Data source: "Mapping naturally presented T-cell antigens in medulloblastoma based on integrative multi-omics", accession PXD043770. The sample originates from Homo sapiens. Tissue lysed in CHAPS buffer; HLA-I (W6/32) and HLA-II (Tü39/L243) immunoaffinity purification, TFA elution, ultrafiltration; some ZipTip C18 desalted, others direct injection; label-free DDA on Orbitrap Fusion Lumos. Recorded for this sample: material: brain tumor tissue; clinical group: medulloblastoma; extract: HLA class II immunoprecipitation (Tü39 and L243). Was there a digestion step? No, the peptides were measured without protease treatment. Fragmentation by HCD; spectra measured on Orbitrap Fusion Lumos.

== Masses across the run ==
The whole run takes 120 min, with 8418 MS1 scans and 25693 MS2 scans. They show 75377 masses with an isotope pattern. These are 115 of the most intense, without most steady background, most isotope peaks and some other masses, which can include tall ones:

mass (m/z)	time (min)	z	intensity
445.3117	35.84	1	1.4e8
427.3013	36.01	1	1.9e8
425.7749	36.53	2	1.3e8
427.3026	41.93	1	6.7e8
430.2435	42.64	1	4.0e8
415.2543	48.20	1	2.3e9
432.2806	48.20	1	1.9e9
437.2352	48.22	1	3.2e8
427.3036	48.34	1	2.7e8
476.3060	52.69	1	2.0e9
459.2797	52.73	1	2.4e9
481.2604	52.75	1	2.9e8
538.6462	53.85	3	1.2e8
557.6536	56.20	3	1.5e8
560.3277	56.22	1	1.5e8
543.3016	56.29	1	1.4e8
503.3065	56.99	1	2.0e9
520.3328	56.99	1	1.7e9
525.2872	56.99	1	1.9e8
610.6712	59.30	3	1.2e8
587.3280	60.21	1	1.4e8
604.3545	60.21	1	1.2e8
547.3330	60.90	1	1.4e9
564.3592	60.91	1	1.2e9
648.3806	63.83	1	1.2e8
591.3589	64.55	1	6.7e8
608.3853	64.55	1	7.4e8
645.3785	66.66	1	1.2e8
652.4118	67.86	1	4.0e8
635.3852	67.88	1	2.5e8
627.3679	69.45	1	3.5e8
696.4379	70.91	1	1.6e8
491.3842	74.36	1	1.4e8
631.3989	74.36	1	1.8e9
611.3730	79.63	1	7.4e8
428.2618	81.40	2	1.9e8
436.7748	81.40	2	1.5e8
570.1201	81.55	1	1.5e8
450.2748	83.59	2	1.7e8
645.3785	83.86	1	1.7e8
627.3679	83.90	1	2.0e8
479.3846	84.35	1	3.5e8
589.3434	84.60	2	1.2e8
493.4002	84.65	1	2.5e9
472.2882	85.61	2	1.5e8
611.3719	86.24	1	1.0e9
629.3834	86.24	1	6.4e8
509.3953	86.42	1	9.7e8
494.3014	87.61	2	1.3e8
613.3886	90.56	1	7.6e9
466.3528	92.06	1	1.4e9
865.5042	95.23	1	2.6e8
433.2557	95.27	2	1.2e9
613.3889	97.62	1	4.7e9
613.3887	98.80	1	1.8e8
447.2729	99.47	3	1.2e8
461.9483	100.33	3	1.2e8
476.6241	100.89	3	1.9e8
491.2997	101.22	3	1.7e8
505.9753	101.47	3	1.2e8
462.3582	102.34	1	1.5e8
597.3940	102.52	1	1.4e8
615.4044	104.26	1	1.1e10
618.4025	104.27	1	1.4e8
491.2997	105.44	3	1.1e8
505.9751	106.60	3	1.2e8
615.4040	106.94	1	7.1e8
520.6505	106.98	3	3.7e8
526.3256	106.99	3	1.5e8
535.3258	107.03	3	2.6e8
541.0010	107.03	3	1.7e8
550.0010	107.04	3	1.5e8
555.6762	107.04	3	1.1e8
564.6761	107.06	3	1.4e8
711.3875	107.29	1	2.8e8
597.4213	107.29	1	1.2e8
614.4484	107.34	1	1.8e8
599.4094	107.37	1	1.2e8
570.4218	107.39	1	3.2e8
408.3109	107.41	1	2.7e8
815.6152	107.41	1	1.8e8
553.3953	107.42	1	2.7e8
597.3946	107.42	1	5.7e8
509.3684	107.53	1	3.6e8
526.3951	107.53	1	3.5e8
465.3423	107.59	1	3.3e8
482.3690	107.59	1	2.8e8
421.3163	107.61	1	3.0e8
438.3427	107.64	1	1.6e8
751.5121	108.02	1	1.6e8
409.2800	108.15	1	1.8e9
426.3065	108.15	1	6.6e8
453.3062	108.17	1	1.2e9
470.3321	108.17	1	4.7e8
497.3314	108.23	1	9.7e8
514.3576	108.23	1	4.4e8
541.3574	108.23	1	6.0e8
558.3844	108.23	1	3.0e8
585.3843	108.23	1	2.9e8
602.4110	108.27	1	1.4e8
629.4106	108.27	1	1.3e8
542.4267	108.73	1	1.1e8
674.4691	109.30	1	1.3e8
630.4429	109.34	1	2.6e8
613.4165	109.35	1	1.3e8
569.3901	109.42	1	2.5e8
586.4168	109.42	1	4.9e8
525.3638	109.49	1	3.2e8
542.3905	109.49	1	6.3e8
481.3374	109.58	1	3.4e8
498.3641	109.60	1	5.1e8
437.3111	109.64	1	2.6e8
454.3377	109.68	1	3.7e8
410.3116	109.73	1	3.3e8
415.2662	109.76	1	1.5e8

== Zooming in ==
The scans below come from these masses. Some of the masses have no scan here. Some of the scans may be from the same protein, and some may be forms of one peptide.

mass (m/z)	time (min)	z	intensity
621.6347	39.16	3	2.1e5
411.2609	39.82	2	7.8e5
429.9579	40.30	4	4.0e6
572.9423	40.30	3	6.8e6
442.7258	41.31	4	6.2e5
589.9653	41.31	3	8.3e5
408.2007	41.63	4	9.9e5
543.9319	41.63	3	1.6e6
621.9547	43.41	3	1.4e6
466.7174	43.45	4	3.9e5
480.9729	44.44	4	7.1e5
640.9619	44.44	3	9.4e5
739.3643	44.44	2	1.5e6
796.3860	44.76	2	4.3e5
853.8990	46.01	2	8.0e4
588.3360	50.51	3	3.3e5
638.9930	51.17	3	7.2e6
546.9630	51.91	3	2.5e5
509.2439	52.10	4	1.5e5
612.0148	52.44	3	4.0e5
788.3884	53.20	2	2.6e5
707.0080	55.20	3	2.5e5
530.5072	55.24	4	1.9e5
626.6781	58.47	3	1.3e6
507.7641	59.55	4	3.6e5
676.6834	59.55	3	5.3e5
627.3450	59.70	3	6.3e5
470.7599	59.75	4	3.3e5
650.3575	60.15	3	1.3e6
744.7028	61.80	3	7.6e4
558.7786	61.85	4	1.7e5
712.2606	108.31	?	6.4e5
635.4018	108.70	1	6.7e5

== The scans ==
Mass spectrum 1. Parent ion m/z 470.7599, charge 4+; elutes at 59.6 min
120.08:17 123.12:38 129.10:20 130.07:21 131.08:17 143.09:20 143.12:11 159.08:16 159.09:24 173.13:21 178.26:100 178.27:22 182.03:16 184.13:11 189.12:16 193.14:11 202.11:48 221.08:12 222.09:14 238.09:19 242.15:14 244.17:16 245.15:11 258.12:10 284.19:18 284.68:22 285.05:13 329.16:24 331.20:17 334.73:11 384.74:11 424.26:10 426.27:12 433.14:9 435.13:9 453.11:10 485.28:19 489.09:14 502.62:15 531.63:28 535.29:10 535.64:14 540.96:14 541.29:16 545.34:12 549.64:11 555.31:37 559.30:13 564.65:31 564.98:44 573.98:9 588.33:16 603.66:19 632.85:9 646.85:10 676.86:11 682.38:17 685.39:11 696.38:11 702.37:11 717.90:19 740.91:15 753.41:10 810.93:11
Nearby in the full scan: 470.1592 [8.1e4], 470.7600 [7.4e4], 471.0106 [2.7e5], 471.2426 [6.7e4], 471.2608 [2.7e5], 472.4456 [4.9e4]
Ions assigned: 189.12 [y2], 676.86 [y12^2], 740.91 [y13^2], 603.66 [y16^3], 159.08 [b2], 682.38 [b12^2], 717.90 [b13^2], 810.93 [b14^2], 540.96 [b14^3], 242.15 [y3-H2O], 131.08 [a2], 244.17 [a3], 329.16 [AWA internal], 120.08 [immonium F], 159.09 [immonium W], 541.29 [b14^3 M+1]
Sequence: ASLQKFGERAFKAWAVA (prob. 99%)

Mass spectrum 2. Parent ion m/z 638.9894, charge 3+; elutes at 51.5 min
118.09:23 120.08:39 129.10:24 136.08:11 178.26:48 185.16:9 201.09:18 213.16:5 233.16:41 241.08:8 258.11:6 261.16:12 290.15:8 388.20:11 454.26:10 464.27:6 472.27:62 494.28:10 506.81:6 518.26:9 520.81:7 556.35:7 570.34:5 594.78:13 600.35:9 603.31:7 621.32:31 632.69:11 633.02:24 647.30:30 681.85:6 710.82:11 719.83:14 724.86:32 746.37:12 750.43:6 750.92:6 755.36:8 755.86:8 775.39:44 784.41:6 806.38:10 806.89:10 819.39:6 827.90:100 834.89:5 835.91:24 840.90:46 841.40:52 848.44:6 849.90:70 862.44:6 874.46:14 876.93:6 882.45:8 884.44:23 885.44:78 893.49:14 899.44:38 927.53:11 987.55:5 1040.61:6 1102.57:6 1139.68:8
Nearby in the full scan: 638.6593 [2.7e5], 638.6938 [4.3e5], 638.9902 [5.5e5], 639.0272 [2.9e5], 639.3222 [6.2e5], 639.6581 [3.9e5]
Ions assigned: 118.09 [y1], 681.85 [y11^2], 746.37 [y12^2], 827.90 [y13^2], 884.44 [y14^2], 261.16 [b2], 724.86 [b11^2], 806.38 [b12^2], 849.90 [b13^2], 899.44 [b14^2], 819.39 [y13-NH3^2], 840.90 [b13-H2O^2], 233.16 [a2], 120.08 [immonium F], 136.08 [immonium Y], 806.89 [b12^2 M+1], 841.40 [b13-H2O^2 M+1]
Sequence: FLYEYARRHPDYSVV (prob. 99%)
Apparently also in the isolation window: KGTQGKIVDLVKELDRD (3+), giving 290.15 [y2], 518.26 [y4], 647.30 [y5], 775.39 [y6], 874.46 [y7], 927.53 [b9], 987.55 [y8], 1040.61 [b10], 1102.57 [y9], 1139.68 [b11]

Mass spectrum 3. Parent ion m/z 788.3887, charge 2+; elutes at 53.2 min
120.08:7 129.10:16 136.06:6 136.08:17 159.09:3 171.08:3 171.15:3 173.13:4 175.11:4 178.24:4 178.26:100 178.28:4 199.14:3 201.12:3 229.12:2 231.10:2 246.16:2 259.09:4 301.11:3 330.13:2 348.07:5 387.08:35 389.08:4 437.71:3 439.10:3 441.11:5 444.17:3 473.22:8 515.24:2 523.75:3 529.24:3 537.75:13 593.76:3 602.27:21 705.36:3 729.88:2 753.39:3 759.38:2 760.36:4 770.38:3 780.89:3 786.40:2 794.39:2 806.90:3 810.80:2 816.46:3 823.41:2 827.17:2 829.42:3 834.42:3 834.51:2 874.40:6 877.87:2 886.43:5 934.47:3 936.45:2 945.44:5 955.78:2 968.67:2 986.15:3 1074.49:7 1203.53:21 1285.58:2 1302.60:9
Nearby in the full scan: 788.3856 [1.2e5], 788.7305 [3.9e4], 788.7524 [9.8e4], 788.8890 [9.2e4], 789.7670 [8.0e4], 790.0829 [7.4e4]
Ions assigned: 175.11 [y2], 301.11 [b3], 760.36 [b7], 874.40 [b8], 437.71 [b8^2], 945.44 [b9], 473.22 [b9^2], 1074.49 [b10], 537.75 [b10^2], 1203.53 [b11], 602.27 [b11^2], 1302.60 [b12], 529.24 [b10-NH3^2], 593.76 [b11-NH3^2], 330.13 [AEE internal], 444.17 [NAEE internal]
Sequence: NGEKMSINAEEVVVG (prob. 99%)

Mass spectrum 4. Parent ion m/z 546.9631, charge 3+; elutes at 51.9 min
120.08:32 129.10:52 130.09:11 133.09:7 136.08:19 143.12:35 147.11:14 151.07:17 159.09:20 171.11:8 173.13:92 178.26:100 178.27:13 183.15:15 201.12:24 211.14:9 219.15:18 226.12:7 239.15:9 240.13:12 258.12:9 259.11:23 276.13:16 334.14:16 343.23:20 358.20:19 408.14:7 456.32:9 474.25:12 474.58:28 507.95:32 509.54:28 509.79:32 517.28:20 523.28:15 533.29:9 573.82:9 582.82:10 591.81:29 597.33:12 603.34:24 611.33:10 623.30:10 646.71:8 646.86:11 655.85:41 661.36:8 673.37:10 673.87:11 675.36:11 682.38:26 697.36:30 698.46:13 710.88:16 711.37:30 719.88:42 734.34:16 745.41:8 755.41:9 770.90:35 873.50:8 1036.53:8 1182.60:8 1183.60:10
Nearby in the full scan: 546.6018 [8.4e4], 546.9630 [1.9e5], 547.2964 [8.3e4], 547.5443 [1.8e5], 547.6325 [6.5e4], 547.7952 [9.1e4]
Ions assigned: 276.13 [y2], 1182.60 [y10], 591.81 [y10^2], 655.85 [y11^2], 719.88 [y12^2], 201.12 [b2], 661.36 [b6], 582.82 [b10^2], 646.86 [b11^2], 682.38 [b12^2], 258.12 [y2-H2O], 710.88 [y12-H2O^2], 711.37 [y12-NH3^2], 673.37 [b12-H2O^2], 173.13 [a2], 334.14 [FGE internal], 533.29 [FKAW internal], 120.08 [immonium F], 159.09 [immonium W], 673.87 [b12-H2O^2 M+1], 1183.60 [y10 M+1]
Sequence: SLQKFGERAFKAWA (prob. 99%)

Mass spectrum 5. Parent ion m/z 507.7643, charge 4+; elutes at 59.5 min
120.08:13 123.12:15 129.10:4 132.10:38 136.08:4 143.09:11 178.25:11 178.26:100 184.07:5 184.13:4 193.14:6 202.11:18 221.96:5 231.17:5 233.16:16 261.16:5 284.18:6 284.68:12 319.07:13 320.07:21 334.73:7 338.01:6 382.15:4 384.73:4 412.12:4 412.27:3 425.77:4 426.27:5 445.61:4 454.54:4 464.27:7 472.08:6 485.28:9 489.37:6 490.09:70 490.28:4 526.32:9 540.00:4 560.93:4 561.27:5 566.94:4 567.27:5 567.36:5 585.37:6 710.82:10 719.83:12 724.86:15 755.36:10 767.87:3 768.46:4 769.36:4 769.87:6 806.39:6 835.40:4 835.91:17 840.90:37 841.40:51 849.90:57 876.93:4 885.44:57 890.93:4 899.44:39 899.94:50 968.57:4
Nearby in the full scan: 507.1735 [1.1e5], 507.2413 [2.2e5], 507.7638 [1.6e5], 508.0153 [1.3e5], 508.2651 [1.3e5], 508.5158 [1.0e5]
Relative to scan 2, this peptide measures about 113.08 Da heavier. The peaks in common include that scan's b2, b11^2, b12^2, b13^2 and b14^2. Moved by the same mass: scan 2's y1 to 231.17 (y2 here).
Ions assigned: 132.10 [y1], 231.17 [y2], 261.16 [b2], 724.86 [b11^2], 806.39 [b12^2], 849.90 [b13^2], 566.94 [b13^3], 899.44 [b14^2], 840.90 [b13-H2O^2], 890.93 [b14-NH3^2], 233.16 [a2], 120.08 [immonium F], 136.08 [immonium Y], 567.27 [b13^3 M+1], 841.40 [b13-H2O^2 M+1], 899.94 [b14^2 M+1]
Sequence: FLYEYARRHPDYSVVL (prob. 90%)

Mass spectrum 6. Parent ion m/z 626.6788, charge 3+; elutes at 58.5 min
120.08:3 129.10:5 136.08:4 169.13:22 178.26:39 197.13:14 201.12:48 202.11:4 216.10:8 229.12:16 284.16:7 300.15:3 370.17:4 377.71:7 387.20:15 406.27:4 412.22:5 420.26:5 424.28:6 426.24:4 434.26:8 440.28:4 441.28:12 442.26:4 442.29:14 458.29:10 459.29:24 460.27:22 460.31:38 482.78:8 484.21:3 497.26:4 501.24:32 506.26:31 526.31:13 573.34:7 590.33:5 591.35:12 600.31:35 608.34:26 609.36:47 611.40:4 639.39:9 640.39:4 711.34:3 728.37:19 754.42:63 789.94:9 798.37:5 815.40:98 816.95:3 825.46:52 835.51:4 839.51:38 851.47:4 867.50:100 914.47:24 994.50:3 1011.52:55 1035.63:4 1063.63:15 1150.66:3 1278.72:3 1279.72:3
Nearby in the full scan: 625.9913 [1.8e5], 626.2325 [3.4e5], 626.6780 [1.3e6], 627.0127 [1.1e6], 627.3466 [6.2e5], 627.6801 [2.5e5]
Ions assigned: 387.20 [y3], 501.24 [y4], 600.31 [y5], 728.37 [y6], 815.40 [y7], 914.47 [y8], 1011.52 [y9], 506.26 [y9^2], 789.94 [y14^2], 825.46 [y15^2], 229.12 [b2], 300.15 [b3], 754.42 [b7], 377.71 [b7^2], 867.50 [b8], 434.26 [b8^2], 482.78 [b9^2], 1063.63 [b10], 1150.66 [b11], 1278.72 [b12], 370.17 [y3-NH3], 484.21 [y4-NH3], 711.34 [y6-NH3], 798.37 [y7-NH3], 994.50 [y9-NH3], 497.26 [y9-H2O^2], 816.95 [y15-NH3^2], 201.12 [a2], 839.51 [a8], 1035.63 [a10], 169.13 [PV-CO internal], 197.13 [PV internal], 216.10 [SQ internal], 284.16 [PVS internal], 412.22 [PVSQ internal], 1279.72 [b12 M+1]
Sequence: DIAARLNIPVSQVNPRD (prob. 99%)

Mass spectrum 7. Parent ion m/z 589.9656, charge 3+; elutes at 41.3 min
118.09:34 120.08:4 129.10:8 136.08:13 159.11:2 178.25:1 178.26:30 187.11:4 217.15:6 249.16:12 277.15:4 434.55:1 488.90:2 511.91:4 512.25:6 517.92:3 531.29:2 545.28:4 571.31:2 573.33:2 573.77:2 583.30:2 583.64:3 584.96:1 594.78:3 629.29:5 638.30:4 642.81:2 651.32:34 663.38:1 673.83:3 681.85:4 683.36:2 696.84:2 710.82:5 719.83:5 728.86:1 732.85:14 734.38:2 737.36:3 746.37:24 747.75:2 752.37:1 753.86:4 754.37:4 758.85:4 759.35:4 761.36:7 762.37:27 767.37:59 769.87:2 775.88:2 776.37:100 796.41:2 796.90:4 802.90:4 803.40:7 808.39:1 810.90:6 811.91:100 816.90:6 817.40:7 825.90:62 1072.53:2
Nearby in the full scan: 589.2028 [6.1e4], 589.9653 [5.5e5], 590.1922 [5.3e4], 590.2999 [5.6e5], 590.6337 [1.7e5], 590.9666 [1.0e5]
Relative to scan 2, the neutral mass is about 147.07 Da lighter. The peaks in common include scan 2's y1, y11^2 and y12^2. Moved by the same mass, divided by the ion's charge: that scan's b11^2 to 651.32 (b10^2 here), b12^2 to 732.85 (b11^2 here), b13^2 to 776.37 (b12^2 here), b14^2 to 825.90 (b13^2 here).
Ions assigned: 118.09 [y1], 217.15 [y2], 681.85 [y11^2], 746.37 [y12^2], 277.15 [b2], 545.28 [b8^2], 651.32 [b10^2], 732.85 [b11^2], 776.37 [b12^2], 825.90 [b13^2], 737.36 [y12-H2O^2], 1072.53 [b8-NH3], 642.81 [b10-NH3^2], 767.37 [b12-H2O^2], 816.90 [b13-H2O^2], 249.16 [a2], 159.11 [SV-CO internal], 187.11 [SV internal], 136.08 [immonium Y], 817.40 [b13-H2O^2 M+1]
Sequence: LYEYARRHPDYSVV (prob. 99%)

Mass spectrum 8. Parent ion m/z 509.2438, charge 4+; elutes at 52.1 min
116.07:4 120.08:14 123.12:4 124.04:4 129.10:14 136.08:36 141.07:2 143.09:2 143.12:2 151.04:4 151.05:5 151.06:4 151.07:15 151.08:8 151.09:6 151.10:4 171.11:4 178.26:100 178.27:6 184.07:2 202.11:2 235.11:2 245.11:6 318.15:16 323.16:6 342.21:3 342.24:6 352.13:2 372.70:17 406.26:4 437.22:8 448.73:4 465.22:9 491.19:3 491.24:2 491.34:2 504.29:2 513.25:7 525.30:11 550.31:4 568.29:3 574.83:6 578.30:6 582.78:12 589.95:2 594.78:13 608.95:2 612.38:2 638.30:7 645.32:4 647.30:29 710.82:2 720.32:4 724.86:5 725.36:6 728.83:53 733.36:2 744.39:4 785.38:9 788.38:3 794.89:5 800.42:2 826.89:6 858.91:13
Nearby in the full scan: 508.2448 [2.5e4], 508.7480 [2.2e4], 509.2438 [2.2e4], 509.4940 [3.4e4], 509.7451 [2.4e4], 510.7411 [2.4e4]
Ions assigned: 582.78 [y9^2], 647.30 [y10^2], 728.83 [y11^2], 785.38 [y12^2], 858.91 [y13^2], 171.11 [b2], 318.15 [b3], 465.22 [b4], 578.30 [b5], 638.30 [y10-H2O^2], 720.32 [y11-NH3^2], 143.12 [a2], 437.22 [a4], 550.31 [a5], 352.13 [GM(ox)F internal], 120.08 [immonium F], 136.08 [immonium Y]
Sequence: LGM(ox)FLYEYARRHPDYS (prob. 90%)

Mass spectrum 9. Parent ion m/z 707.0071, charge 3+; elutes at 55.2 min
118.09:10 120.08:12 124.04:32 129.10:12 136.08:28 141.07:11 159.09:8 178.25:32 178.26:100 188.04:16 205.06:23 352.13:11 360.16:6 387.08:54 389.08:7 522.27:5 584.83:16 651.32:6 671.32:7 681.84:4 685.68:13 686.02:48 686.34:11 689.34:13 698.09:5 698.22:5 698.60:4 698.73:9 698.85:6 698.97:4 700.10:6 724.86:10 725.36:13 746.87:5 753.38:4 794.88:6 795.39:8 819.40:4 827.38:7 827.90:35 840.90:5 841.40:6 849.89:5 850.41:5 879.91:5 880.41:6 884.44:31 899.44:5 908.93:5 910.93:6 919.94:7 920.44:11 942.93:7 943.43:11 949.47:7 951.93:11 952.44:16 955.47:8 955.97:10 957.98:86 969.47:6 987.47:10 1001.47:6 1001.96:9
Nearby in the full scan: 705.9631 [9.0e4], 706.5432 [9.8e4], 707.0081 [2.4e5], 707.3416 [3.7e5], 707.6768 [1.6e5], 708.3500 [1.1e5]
Relative to scan 2, this peptide measures about 204.05 Da heavier. Shared peaks include scan 2's y1, y11^2, y13^2 and y14^2. Moved by the same mass, divided by the ion's charge: that scan's b13^2 to 951.93 (b15^2 here), b14^2 to 1001.47 (b16^2 here).
Ions assigned: 118.09 [y1], 681.84 [y11^2], 827.90 [y13^2], 884.44 [y14^2], 957.98 [y15^2], 205.06 [b2], 352.13 [b3], 951.93 [b15^2], 1001.47 [b16^2], 955.47 [y8-NH3], 949.47 [y15-NH3^2], 141.07 [b2-CH4SO], 942.93 [b15-H2O^2], 943.43 [b15-NH3^2], 685.68 [parent-CH4SO^3], 120.08 [immonium F], 136.08 [immonium Y], 952.44 [b15^2 M+1], 1001.96 [b16^2 M+1]
Sequence: GM(ox)FLYEYARRHPDYSVV (prob. 90%)

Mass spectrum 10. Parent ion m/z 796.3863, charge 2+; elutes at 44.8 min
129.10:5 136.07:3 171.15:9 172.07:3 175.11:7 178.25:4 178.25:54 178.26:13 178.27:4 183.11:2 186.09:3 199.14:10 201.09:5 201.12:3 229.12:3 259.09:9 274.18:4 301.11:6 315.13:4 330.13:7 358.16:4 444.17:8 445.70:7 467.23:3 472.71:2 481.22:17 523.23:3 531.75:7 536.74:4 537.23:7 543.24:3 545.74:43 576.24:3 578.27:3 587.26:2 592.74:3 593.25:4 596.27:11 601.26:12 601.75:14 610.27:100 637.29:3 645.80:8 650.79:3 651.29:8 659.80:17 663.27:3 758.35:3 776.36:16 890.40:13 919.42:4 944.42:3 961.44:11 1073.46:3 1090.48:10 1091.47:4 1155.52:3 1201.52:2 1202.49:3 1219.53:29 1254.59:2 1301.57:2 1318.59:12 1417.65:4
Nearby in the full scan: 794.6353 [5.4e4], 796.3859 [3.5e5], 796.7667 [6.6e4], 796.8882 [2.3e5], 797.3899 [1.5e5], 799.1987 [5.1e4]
Compared with scan 3, the neutral mass is about 16.00 Da heavier. Shared peaks include that scan's b3 and y2. Moved by the same mass, divided by the ion's charge: scan 3's b7 to 776.36, b8 to 890.40, b8^2 to 445.70, b9 to 961.44, b9^2 to 481.22.
Ions assigned: 175.11 [y2], 274.18 [y3], 172.07 [b2], 301.11 [b3], 576.24 [b5], 663.27 [b6], 776.36 [b7], 890.40 [b8], 445.70 [b8^2], 961.44 [b9], 481.22 [b9^2], 1090.48 [b10], 545.74 [b10^2], 1219.53 [b11], 610.27 [b11^2], 1318.59 [b12], 659.80 [b12^2], 1417.65 [b13], 758.35 [b7-H2O], 944.42 [b9-NH3], 472.71 [b9-NH3^2], 1073.46 [b10-NH3], 536.74 [b10-H2O^2], 537.23 [b10-NH3^2], 1155.52 [b11-CH4SO], 1201.52 [b11-H2O], 1202.49 [b11-NH3], 601.26 [b11-H2O^2], 601.75 [b11-NH3^2], 1254.59 [b12-CH4SO], 1301.57 [b12-NH3], 650.79 [b12-H2O^2], 651.29 [b12-NH3^2], 171.15 [VV-CO internal], 183.11 [SI-H2O internal], 186.09 [NA internal], 199.14 [VV internal], 201.09 [AE internal], 201.12 [SI internal], 229.12 [EV internal], 259.09 [EE internal], 315.13 [NAE internal], 330.13 [AEE internal], 358.16 [EEV internal], 444.17 [NAEE internal]
Sequence: NGEKM(ox)SINAEEVVVG (prob. 99%)

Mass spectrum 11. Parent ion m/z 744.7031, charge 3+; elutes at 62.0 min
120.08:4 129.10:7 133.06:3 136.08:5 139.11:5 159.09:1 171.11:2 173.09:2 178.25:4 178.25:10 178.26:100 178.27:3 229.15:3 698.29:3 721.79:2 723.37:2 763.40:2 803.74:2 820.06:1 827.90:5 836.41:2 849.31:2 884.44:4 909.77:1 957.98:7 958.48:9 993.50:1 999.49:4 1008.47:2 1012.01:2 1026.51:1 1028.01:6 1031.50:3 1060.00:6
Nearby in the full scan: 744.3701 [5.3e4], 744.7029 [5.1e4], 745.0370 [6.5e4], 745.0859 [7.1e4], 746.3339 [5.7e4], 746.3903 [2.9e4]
Relative to scan 9, this peptide measures about 113.09 Da heavier. The peaks in common include that scan's y13^2, y14^2 and y15^2. Moved by the same mass, divided by the ion's charge: that scan's b15^2 to 1008.47 (b16^2 here).
Ions assigned: 827.90 [y13^2], 884.44 [y14^2], 957.98 [y15^2], 1031.50 [y16^2], 1060.00 [y17^2], 171.11 [b2], 1008.47 [b16^2], 1028.01 [y17-CH4SO^2], 723.37 [parent-CH4SO^3], 120.08 [immonium F], 136.08 [immonium Y], 958.48 [y15^2 M+1]
Sequence: LGM(ox)FLYEYARRHPDYSVV (prob. 90%)

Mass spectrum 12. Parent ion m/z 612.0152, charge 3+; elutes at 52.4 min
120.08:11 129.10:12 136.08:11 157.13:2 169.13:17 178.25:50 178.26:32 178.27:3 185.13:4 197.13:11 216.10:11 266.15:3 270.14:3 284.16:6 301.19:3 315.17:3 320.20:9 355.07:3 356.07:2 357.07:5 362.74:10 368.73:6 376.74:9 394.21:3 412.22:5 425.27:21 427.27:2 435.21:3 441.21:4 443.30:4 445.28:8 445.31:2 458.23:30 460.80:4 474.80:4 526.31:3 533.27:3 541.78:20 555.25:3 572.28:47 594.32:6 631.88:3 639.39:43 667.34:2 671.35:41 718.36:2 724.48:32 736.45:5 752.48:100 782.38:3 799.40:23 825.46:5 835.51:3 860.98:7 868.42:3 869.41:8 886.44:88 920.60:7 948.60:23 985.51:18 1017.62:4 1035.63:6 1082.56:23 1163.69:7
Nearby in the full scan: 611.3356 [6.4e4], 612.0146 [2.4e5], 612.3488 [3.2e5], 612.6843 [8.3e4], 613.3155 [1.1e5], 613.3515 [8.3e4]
Ions assigned: 458.23 [y4], 572.28 [y5], 671.35 [y6], 799.40 [y7], 886.44 [y8], 985.51 [y9], 1082.56 [y10], 541.78 [y10^2], 825.46 [y15^2], 860.98 [y16^2], 185.13 [b2], 639.39 [b6], 320.20 [b6^2], 752.48 [b7], 376.74 [b7^2], 425.27 [b8^2], 948.60 [b9], 474.80 [b9^2], 1035.63 [b10], 1163.69 [b11], 631.88 [b12^2], 441.21 [y4-NH3], 555.25 [y5-NH3], 782.38 [y7-NH3], 868.42 [y8-H2O], 869.41 [y8-NH3], 435.21 [y8-NH3^2], 533.27 [y10-NH3^2], 1017.62 [b10-H2O], 157.13 [a2], 724.48 [a7], 920.60 [a9], 169.13 [PV-CO internal], 197.13 [PV internal], 216.10 [SQ internal], 266.15 [PVS-H2O internal], 284.16 [PVS internal], 315.17 [VSQ internal], 412.22 [PVSQ internal]
Sequence: IAARLNIPVSQVNPRDA (prob. 99%)

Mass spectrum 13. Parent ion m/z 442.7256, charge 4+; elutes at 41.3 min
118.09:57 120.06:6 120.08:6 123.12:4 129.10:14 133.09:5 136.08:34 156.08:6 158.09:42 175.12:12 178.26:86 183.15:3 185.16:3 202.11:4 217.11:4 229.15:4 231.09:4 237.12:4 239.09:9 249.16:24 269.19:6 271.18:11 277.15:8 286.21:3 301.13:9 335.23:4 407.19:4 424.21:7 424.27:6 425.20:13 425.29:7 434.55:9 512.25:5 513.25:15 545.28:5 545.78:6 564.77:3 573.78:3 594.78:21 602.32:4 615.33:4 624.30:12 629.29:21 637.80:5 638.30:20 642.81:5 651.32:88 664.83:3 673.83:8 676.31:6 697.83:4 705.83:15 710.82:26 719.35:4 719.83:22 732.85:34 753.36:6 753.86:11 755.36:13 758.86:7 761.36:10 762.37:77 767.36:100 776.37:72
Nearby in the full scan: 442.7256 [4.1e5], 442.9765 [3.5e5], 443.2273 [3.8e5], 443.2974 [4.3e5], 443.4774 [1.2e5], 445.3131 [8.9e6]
The same neutral mass as scan 7, in a different charge state and at about the same time. Recurring here: scan 7's b2, b8^2, b10^2, b11^2, b12^2 and y1.
Ions assigned: 118.09 [y1], 277.15 [b2], 545.28 [b8^2], 651.32 [b10^2], 434.55 [b10^3], 732.85 [b11^2], 776.37 [b12^2], 642.81 [b10-NH3^2], 767.36 [b12-H2O^2], 249.16 [a2], 136.08 [immonium Y], 545.78 [b8^2 M+1]
Sequence: LYEYARRHPDYSVV (prob. 90%)

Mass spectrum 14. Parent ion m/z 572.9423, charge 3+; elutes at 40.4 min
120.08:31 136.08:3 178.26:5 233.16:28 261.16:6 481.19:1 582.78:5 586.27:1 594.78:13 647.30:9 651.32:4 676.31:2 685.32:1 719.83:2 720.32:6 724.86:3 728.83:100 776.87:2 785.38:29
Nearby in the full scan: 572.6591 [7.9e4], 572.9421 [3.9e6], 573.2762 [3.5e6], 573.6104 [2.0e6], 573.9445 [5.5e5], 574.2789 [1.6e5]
Compared with scan 2, this peptide measures about 198.14 Da lighter. The peaks in common include that scan's b2 and b11^2. Shifted by that mass, divided by the ion's charge: scan 2's y11^2 to 582.78 (y9^2 here), y12^2 to 647.30 (y10^2 here), y13^2 to 728.83 (y11^2 here), y14^2 to 785.38 (y12^2 here).
Ions assigned: 481.19 [y4], 582.78 [y9^2], 647.30 [y10^2], 728.83 [y11^2], 785.38 [y12^2], 261.16 [b2], 724.86 [b11^2], 719.83 [y11-H2O^2], 720.32 [y11-NH3^2], 776.87 [y12-NH3^2], 233.16 [a2], 120.08 [immonium F], 136.08 [immonium Y]
Sequence: FLYEYARRHPDYS (prob. 99%)

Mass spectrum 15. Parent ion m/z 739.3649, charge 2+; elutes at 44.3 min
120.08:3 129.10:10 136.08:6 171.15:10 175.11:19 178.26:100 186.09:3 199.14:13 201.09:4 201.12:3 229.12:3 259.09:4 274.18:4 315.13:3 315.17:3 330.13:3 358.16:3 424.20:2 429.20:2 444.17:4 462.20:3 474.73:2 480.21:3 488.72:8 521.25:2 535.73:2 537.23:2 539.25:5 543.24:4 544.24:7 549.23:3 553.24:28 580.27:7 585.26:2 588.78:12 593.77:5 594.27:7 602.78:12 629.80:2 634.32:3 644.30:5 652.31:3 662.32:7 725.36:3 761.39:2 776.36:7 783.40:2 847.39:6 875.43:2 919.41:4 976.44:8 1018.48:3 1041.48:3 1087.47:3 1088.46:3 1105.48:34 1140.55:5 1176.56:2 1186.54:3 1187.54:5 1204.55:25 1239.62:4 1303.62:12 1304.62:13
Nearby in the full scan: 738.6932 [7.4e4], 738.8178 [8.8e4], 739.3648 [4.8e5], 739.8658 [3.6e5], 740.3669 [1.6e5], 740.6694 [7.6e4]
Compared with scan 10, this peptide measures about 114.04 Da lighter. The peaks in common include that scan's y2 and y3. Shifted by that mass: that scan's b5 to 462.20 (b4 here), b6 to 549.23 (b5 here), b7 to 662.32 (b6 here), b8 to 776.36 (b7 here), b9 to 847.39 (b8 here).
Ions assigned: 175.11 [y2], 274.18 [y3], 315.17 [b3], 462.20 [b4], 549.23 [b5], 662.32 [b6], 776.36 [b7], 847.39 [b8], 424.20 [b8^2], 976.44 [b9], 488.72 [b9^2], 1105.48 [b10], 553.24 [b10^2], 1204.55 [b11], 602.78 [b11^2], 1303.62 [b12], 652.31 [b12^2], 644.30 [b6-H2O], 783.40 [b8-CH4SO], 480.21 [b9-NH3^2], 1041.48 [b10-CH4SO], 1087.47 [b10-H2O], 1088.46 [b10-NH3], 544.24 [b10-H2O^2], 1140.55 [b11-CH4SO], 1186.54 [b11-H2O], 593.77 [b11-H2O^2], 594.27 [b11-NH3^2], 1239.62 [b12-CH4SO], 634.32 [a6], 1176.56 [a11], 171.15 [VV-CO internal], 186.09 [NA internal], 199.14 [VV internal], 201.09 [AE internal], 201.12 [SI internal], 229.12 [EV internal], 259.09 [EE internal], 315.13 [NAE internal], 330.13 [AEE internal], 358.16 [EEV internal], 429.20 [AEEV internal], 444.17 [NAEE internal], 1187.54 [b11-H2O M+1], 1304.62 [b12 M+1]
Sequence: GEKM(ox)SINAEEVVVG (prob. 99%)

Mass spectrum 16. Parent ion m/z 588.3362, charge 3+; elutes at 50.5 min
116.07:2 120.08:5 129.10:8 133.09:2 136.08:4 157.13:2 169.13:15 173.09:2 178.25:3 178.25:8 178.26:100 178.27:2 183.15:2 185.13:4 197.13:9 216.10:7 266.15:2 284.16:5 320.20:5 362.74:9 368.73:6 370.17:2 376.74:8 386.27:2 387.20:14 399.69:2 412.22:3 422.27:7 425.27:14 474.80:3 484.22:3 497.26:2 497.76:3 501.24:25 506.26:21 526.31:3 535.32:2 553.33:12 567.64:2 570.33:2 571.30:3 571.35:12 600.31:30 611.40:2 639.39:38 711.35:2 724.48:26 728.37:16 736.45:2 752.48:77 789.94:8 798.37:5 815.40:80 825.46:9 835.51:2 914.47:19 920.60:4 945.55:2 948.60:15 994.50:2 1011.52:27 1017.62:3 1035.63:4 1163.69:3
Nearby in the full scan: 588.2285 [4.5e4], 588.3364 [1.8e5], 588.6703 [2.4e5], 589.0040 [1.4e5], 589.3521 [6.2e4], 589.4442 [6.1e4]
Relative to scan 12, the neutral mass is about 71.04 Da lighter. Shared peaks include that scan's b6^2, b7, b7^2, b8^2, b9, b9^2, b10 and b11. Moved by the same mass: scan 12's y4 to 387.20 (y3 here), y5 to 501.24 (y4 here), y6 to 600.31 (y5 here), y7 to 728.37 (y6 here), y8 to 815.40 (y7 here).
Ions assigned: 387.20 [y3], 501.24 [y4], 600.31 [y5], 728.37 [y6], 815.40 [y7], 914.47 [y8], 1011.52 [y9], 506.26 [y9^2], 789.94 [y14^2], 825.46 [y15^2], 185.13 [b2], 639.39 [b6], 320.20 [b6^2], 752.48 [b7], 376.74 [b7^2], 425.27 [b8^2], 948.60 [b9], 474.80 [b9^2], 1035.63 [b10], 1163.69 [b11], 370.17 [y3-NH3], 484.22 [y4-NH3], 711.35 [y6-NH3], 798.37 [y7-NH3], 399.69 [y7-NH3^2], 994.50 [y9-NH3], 497.26 [y9-H2O^2], 1017.62 [b10-H2O], 157.13 [a2], 611.40 [a6], 724.48 [a7], 920.60 [a9], 169.13 [PV-CO internal], 197.13 [PV internal], 216.10 [SQ internal], 266.15 [PVS-H2O internal], 284.16 [PVS internal], 412.22 [PVSQ internal]
Sequence: IAARLNIPVSQVNPRD (prob. 99%)

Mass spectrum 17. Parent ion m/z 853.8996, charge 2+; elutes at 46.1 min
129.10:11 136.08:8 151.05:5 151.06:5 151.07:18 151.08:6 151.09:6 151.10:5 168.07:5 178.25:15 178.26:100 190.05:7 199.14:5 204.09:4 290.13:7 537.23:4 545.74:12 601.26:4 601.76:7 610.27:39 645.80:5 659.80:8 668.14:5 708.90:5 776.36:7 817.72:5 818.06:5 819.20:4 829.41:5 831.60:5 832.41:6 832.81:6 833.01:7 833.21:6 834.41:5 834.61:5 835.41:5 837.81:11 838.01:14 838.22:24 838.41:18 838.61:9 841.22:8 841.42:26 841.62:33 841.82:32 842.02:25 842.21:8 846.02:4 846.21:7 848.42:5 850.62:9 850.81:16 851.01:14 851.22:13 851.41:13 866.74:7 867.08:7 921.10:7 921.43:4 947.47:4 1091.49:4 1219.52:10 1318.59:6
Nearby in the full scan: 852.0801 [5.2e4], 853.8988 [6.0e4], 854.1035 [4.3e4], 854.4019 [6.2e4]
Relative to scan 10, the neutral mass is about 115.03 Da heavier. Recurring here: that scan's b7, b10^2, b11, b11^2, b12 and b12^2. Shifted by that mass: scan 10's y2 to 290.13 (y3 here).
Ions assigned: 290.13 [y3], 776.36 [b7], 545.74 [b10^2], 1219.52 [b11], 610.27 [b11^2], 1318.59 [b12], 659.80 [b12^2], 537.23 [b10-NH3^2], 601.26 [b11-H2O^2]
Sequence: NGEKM(ox)SINAEEVVVGD (prob. 90%)

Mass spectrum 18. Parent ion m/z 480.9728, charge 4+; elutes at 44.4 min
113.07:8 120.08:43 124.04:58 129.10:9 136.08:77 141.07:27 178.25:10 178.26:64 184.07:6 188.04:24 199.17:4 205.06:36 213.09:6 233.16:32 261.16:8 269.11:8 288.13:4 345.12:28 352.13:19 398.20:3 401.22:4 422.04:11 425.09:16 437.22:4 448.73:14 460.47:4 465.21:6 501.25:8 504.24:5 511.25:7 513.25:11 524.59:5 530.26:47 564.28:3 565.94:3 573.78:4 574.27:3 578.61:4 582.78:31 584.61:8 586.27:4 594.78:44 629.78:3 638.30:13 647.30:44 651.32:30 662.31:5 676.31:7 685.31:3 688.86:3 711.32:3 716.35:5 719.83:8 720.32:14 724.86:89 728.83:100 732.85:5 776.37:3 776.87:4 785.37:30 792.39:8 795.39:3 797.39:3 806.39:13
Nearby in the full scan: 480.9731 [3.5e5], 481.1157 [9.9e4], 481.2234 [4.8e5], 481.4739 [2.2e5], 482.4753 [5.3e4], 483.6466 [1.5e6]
Against scan 8, the neutral mass is about 113.08 Da lighter. Recurring here: scan 8's y9^2, y10^2, y11^2 and y12^2. Shifted by that mass: that scan's b3 to 205.06 (b2 here), b4 to 352.13 (b3 here), b5 to 465.21 (b4 here).
Ions assigned: 269.11 [y2], 501.25 [y8^2], 582.78 [y9^2], 647.30 [y10^2], 728.83 [y11^2], 785.37 [y12^2], 205.06 [b2], 352.13 [b3], 465.21 [b4], 574.27 [b9^2], 513.25 [b12^3], 573.78 [y9-H2O^2], 638.30 [y10-H2O^2], 719.83 [y11-H2O^2], 720.32 [y11-NH3^2], 776.37 [y12-H2O^2], 141.07 [b2-CH4SO], 288.13 [b3-CH4SO], 401.22 [b4-CH4SO], 564.28 [b5-CH4SO], 437.22 [a4], 213.09 [PD internal], 233.16 [FL-CO internal], 261.16 [FL internal], 120.08 [immonium F], 136.08 [immonium Y], 776.87 [y12-H2O^2 M+1]
Sequence: GM(ox)FLYEYARRHPDYS (prob. 99%)

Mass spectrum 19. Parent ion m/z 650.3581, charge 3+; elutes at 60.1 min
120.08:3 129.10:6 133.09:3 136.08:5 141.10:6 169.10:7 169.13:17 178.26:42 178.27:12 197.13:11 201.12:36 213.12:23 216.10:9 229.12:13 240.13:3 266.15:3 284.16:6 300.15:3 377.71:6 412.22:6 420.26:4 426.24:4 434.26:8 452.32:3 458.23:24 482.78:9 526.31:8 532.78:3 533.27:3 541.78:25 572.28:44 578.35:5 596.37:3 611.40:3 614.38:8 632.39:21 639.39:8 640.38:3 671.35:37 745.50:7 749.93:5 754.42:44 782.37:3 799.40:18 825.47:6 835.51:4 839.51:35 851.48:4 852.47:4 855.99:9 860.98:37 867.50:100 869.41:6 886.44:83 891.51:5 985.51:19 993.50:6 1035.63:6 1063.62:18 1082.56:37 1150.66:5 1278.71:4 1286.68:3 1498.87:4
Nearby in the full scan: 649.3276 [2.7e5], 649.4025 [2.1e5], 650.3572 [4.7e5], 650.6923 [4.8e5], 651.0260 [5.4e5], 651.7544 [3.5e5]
Against scan 6, this peptide measures about 71.04 Da heavier. The peaks in common include scan 6's b7, b7^2, b8, b8^2, b9^2, b10, b11 and b12. Shifted by that mass: scan 6's y3 to 458.23 (y4 here), y4 to 572.28 (y5 here), y5 to 671.35 (y6 here), y6 to 799.40 (y7 here), y7 to 886.44 (y8 here).
Ions assigned: 458.23 [y4], 572.28 [y5], 671.35 [y6], 799.40 [y7], 886.44 [y8], 985.51 [y9], 1082.56 [y10], 541.78 [y10^2], 860.98 [y16^2], 229.12 [b2], 300.15 [b3], 640.38 [b6], 754.42 [b7], 377.71 [b7^2], 867.50 [b8], 434.26 [b8^2], 482.78 [b9^2], 1063.62 [b10], 1150.66 [b11], 1278.71 [b12], 782.37 [y7-NH3], 869.41 [y8-NH3], 532.78 [y10-H2O^2], 533.27 [y10-NH3^2], 852.47 [y16-NH3^2], 201.12 [a2], 839.51 [a8], 1035.63 [a10], 169.13 [PV-CO internal], 197.13 [PV internal], 216.10 [SQ internal], 266.15 [PVS-H2O internal], 284.16 [PVS internal], 412.22 [PVSQ internal]
Sequence: DIAARLNIPVSQVNPRDA (prob. 99%)

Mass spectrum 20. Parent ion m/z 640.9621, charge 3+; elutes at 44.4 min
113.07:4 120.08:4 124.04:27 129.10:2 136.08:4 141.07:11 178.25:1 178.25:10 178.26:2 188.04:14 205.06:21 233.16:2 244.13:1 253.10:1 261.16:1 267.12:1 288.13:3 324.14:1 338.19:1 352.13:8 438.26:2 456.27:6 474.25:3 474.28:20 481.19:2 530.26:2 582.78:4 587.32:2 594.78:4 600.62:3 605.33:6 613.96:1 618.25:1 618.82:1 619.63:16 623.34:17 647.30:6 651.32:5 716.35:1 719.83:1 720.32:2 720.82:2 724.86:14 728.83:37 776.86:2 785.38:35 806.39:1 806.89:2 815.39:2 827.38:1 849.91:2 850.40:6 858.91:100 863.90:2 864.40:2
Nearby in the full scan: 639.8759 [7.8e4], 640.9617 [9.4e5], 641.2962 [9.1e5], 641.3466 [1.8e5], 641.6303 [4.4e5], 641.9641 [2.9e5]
Same neutral mass as scan 18, in a different charge state and at about the same time. Recurring here: that scan's b2, b3, y9^2, y10^2, y11^2 and y12^2.
Ions assigned: 481.19 [y4], 618.25 [y5], 582.78 [y9^2], 647.30 [y10^2], 728.83 [y11^2], 785.38 [y12^2], 858.91 [y13^2], 205.06 [b2], 352.13 [b3], 719.83 [y11-H2O^2], 720.32 [y11-NH3^2], 776.86 [y12-NH3^2], 849.91 [y13-H2O^2], 850.40 [y13-NH3^2], 141.07 [b2-CH4SO], 288.13 [b3-CH4SO], 324.14 [a3], 619.63 [parent-CH4SO^3], 233.16 [FL-CO internal], 261.16 [FL internal], 120.08 [immonium F], 136.08 [immonium Y], 720.82 [y11-NH3^2 M+1]
Sequence: GM(ox)FLYEYARRHPDYS (prob. 99%)

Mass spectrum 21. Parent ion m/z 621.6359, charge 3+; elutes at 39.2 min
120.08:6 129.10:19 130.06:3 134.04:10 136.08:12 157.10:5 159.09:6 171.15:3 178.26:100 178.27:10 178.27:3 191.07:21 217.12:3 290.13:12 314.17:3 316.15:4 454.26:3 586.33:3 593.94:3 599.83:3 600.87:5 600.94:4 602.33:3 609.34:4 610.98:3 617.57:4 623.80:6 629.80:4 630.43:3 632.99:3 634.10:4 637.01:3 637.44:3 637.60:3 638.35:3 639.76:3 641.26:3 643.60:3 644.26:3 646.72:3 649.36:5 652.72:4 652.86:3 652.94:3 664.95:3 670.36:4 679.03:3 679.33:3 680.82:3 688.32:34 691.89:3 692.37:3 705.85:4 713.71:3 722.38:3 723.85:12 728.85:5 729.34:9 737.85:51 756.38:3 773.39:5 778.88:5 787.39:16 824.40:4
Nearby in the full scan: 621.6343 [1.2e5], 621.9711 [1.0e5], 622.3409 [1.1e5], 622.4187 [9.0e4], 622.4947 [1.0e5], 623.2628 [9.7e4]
Compared with scan 17, this peptide measures about 156.10 Da heavier. Shared peaks include that scan's y3. Shifted by that mass, divided by the ion's charge: scan 17's b10^2 to 623.80 (b11^2 here), b11^2 to 688.32 (b12^2 here), b12^2 to 737.85 (b13^2 here).
Ions assigned: 134.04 [y1], 191.07 [y2], 290.13 [y3], 623.80 [b11^2], 688.32 [b12^2], 737.85 [b13^2], 787.39 [b14^2], 728.85 [b13-H2O^2], 729.34 [b13-NH3^2], 778.88 [b14-NH3^2]
Sequence: RNGEKM(ox)SINAEEVVVGD (prob. 90%)

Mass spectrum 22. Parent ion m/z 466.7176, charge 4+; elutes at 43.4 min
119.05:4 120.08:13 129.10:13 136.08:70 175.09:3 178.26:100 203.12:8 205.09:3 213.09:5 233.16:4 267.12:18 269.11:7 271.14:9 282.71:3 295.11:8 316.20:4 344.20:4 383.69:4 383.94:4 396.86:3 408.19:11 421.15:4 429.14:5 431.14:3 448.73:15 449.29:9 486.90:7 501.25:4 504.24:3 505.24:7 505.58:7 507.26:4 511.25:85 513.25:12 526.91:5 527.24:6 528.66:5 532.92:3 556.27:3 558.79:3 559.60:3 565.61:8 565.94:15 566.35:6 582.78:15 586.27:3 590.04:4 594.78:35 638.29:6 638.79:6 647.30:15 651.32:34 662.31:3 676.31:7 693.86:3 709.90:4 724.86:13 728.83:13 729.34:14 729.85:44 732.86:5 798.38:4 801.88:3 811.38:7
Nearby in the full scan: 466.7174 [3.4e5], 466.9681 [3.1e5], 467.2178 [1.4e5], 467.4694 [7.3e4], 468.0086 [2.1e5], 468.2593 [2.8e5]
Against scan 18, the neutral mass is about 57.02 Da lighter. Recurring here: that scan's y2, y8^2, y9^2, y10^2 and y11^2. Moved by the same mass: that scan's b3 to 295.11 (b2 here), b4 to 408.19 (b3 here).
Ions assigned: 269.11 [y2], 501.25 [y8^2], 582.78 [y9^2], 647.30 [y10^2], 728.83 [y11^2], 295.11 [b2], 408.19 [b3], 798.38 [b12^2], 638.29 [y10-H2O^2], 638.79 [y10-NH3^2], 344.20 [b3-CH4SO], 507.26 [b4-CH4SO], 267.12 [a2], 120.08 [immonium F], 136.08 [immonium Y], 729.34 [y11^2 M+1]
Sequence: M(ox)FLYEYARRHPDYS (prob. 90%)

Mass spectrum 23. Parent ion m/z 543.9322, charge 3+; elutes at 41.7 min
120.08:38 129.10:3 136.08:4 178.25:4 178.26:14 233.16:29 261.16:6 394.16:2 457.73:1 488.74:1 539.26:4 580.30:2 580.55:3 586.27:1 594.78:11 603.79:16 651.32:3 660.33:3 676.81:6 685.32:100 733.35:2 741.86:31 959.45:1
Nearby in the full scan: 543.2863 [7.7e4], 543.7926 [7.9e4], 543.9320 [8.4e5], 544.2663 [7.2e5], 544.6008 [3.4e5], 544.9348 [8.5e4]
Compared with scan 14, the neutral mass is about 87.03 Da lighter. The peaks in common include scan 14's b2. Shifted by that mass, divided by the ion's charge: scan 14's y4 to 394.16 (y3 here), y9^2 to 539.26 (y8^2 here), y10^2 to 603.79 (y9^2 here), y11^2 to 685.32 (y10^2 here), y12^2 to 741.86 (y11^2 here).
Ions assigned: 394.16 [y3], 457.73 [y7^2], 539.26 [y8^2], 603.79 [y9^2], 685.32 [y10^2], 741.86 [y11^2], 261.16 [b2], 594.78 [y9-H2O^2], 676.81 [y10-NH3^2], 733.35 [y11-NH3^2], 233.16 [a2], 120.08 [immonium F], 136.08 [immonium Y]
Sequence: FLYEYARRHPDY (prob. 99%)

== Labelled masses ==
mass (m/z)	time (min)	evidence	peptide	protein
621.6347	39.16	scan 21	RNGEKM(ox)SINAEEVVVGD	ATP1A1
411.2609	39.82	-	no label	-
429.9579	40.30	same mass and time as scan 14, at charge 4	FLYEYARRHPDYS	ALB
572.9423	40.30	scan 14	FLYEYARRHPDYS	ALB
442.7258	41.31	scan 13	LYEYARRHPDYSVV	ALB
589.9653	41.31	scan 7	LYEYARRHPDYSVV	ALB
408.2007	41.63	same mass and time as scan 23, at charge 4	FLYEYARRHPDY	ALB
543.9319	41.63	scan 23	FLYEYARRHPDY	ALB
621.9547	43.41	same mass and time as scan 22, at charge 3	M(ox)FLYEYARRHPDYS	ALB
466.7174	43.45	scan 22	M(ox)FLYEYARRHPDYS	ALB
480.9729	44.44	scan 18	GM(ox)FLYEYARRHPDYS	ALB
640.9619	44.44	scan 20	GM(ox)FLYEYARRHPDYS	ALB
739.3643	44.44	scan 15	GEKM(ox)SINAEEVVVG	ATP1A1
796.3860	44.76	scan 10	NGEKM(ox)SINAEEVVVG	ATP1A1
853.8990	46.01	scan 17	NGEKM(ox)SINAEEVVVGD	ATP1A1
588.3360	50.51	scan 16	IAARLNIPVSQVNPRD	ATP1A1 (or a close relative)
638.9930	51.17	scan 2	FLYEYARRHPDYSVV	ALB
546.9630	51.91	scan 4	SLQKFGERAFKAWA	ALB
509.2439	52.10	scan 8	LGM(ox)FLYEYARRHPDYS	ALB
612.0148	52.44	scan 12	IAARLNIPVSQVNPRDA	ATP1A1 (or a close relative)
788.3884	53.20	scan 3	NGEKMSINAEEVVVG	ATP1A1
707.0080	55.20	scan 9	GM(ox)FLYEYARRHPDYSVV	ALB
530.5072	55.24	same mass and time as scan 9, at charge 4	GM(ox)FLYEYARRHPDYSVV	ALB
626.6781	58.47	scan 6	DIAARLNIPVSQVNPRD	ATP1A1 (or a close relative)
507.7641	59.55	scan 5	FLYEYARRHPDYSVVL	ALB
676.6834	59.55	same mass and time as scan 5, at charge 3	FLYEYARRHPDYSVVL	ALB
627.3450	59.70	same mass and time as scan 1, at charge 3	ASLQKFGERAFKAWAVA	ALB
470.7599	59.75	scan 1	ASLQKFGERAFKAWAVA	ALB
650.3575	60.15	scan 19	DIAARLNIPVSQVNPRDA	ATP1A1 (or a close relative)
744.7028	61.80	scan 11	LGM(ox)FLYEYARRHPDYSVV	ALB
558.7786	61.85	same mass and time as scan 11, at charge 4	LGM(ox)FLYEYARRHPDYSVV	ALB
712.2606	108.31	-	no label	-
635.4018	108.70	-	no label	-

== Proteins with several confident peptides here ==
- Scans 1, 2, 4, 5, 7, 8, 9, 11, 13, 14, 18, 20, 22 and 23: 12 peptides of Albumin (ALB, P02768). These scans cover residues 225-241 and 351-369 of its 609 residues.
- Scans 3, 6, 10, 12, 15, 16, 17, 19 and 21: 8 peptides of Sodium/potassium-transporting ATPase subunit alpha-1 (ATP1A1, P05023). These scans cover residues 173-189 and 643-660 of its 1023 residues. 4 of the peptides could also come from a close relative.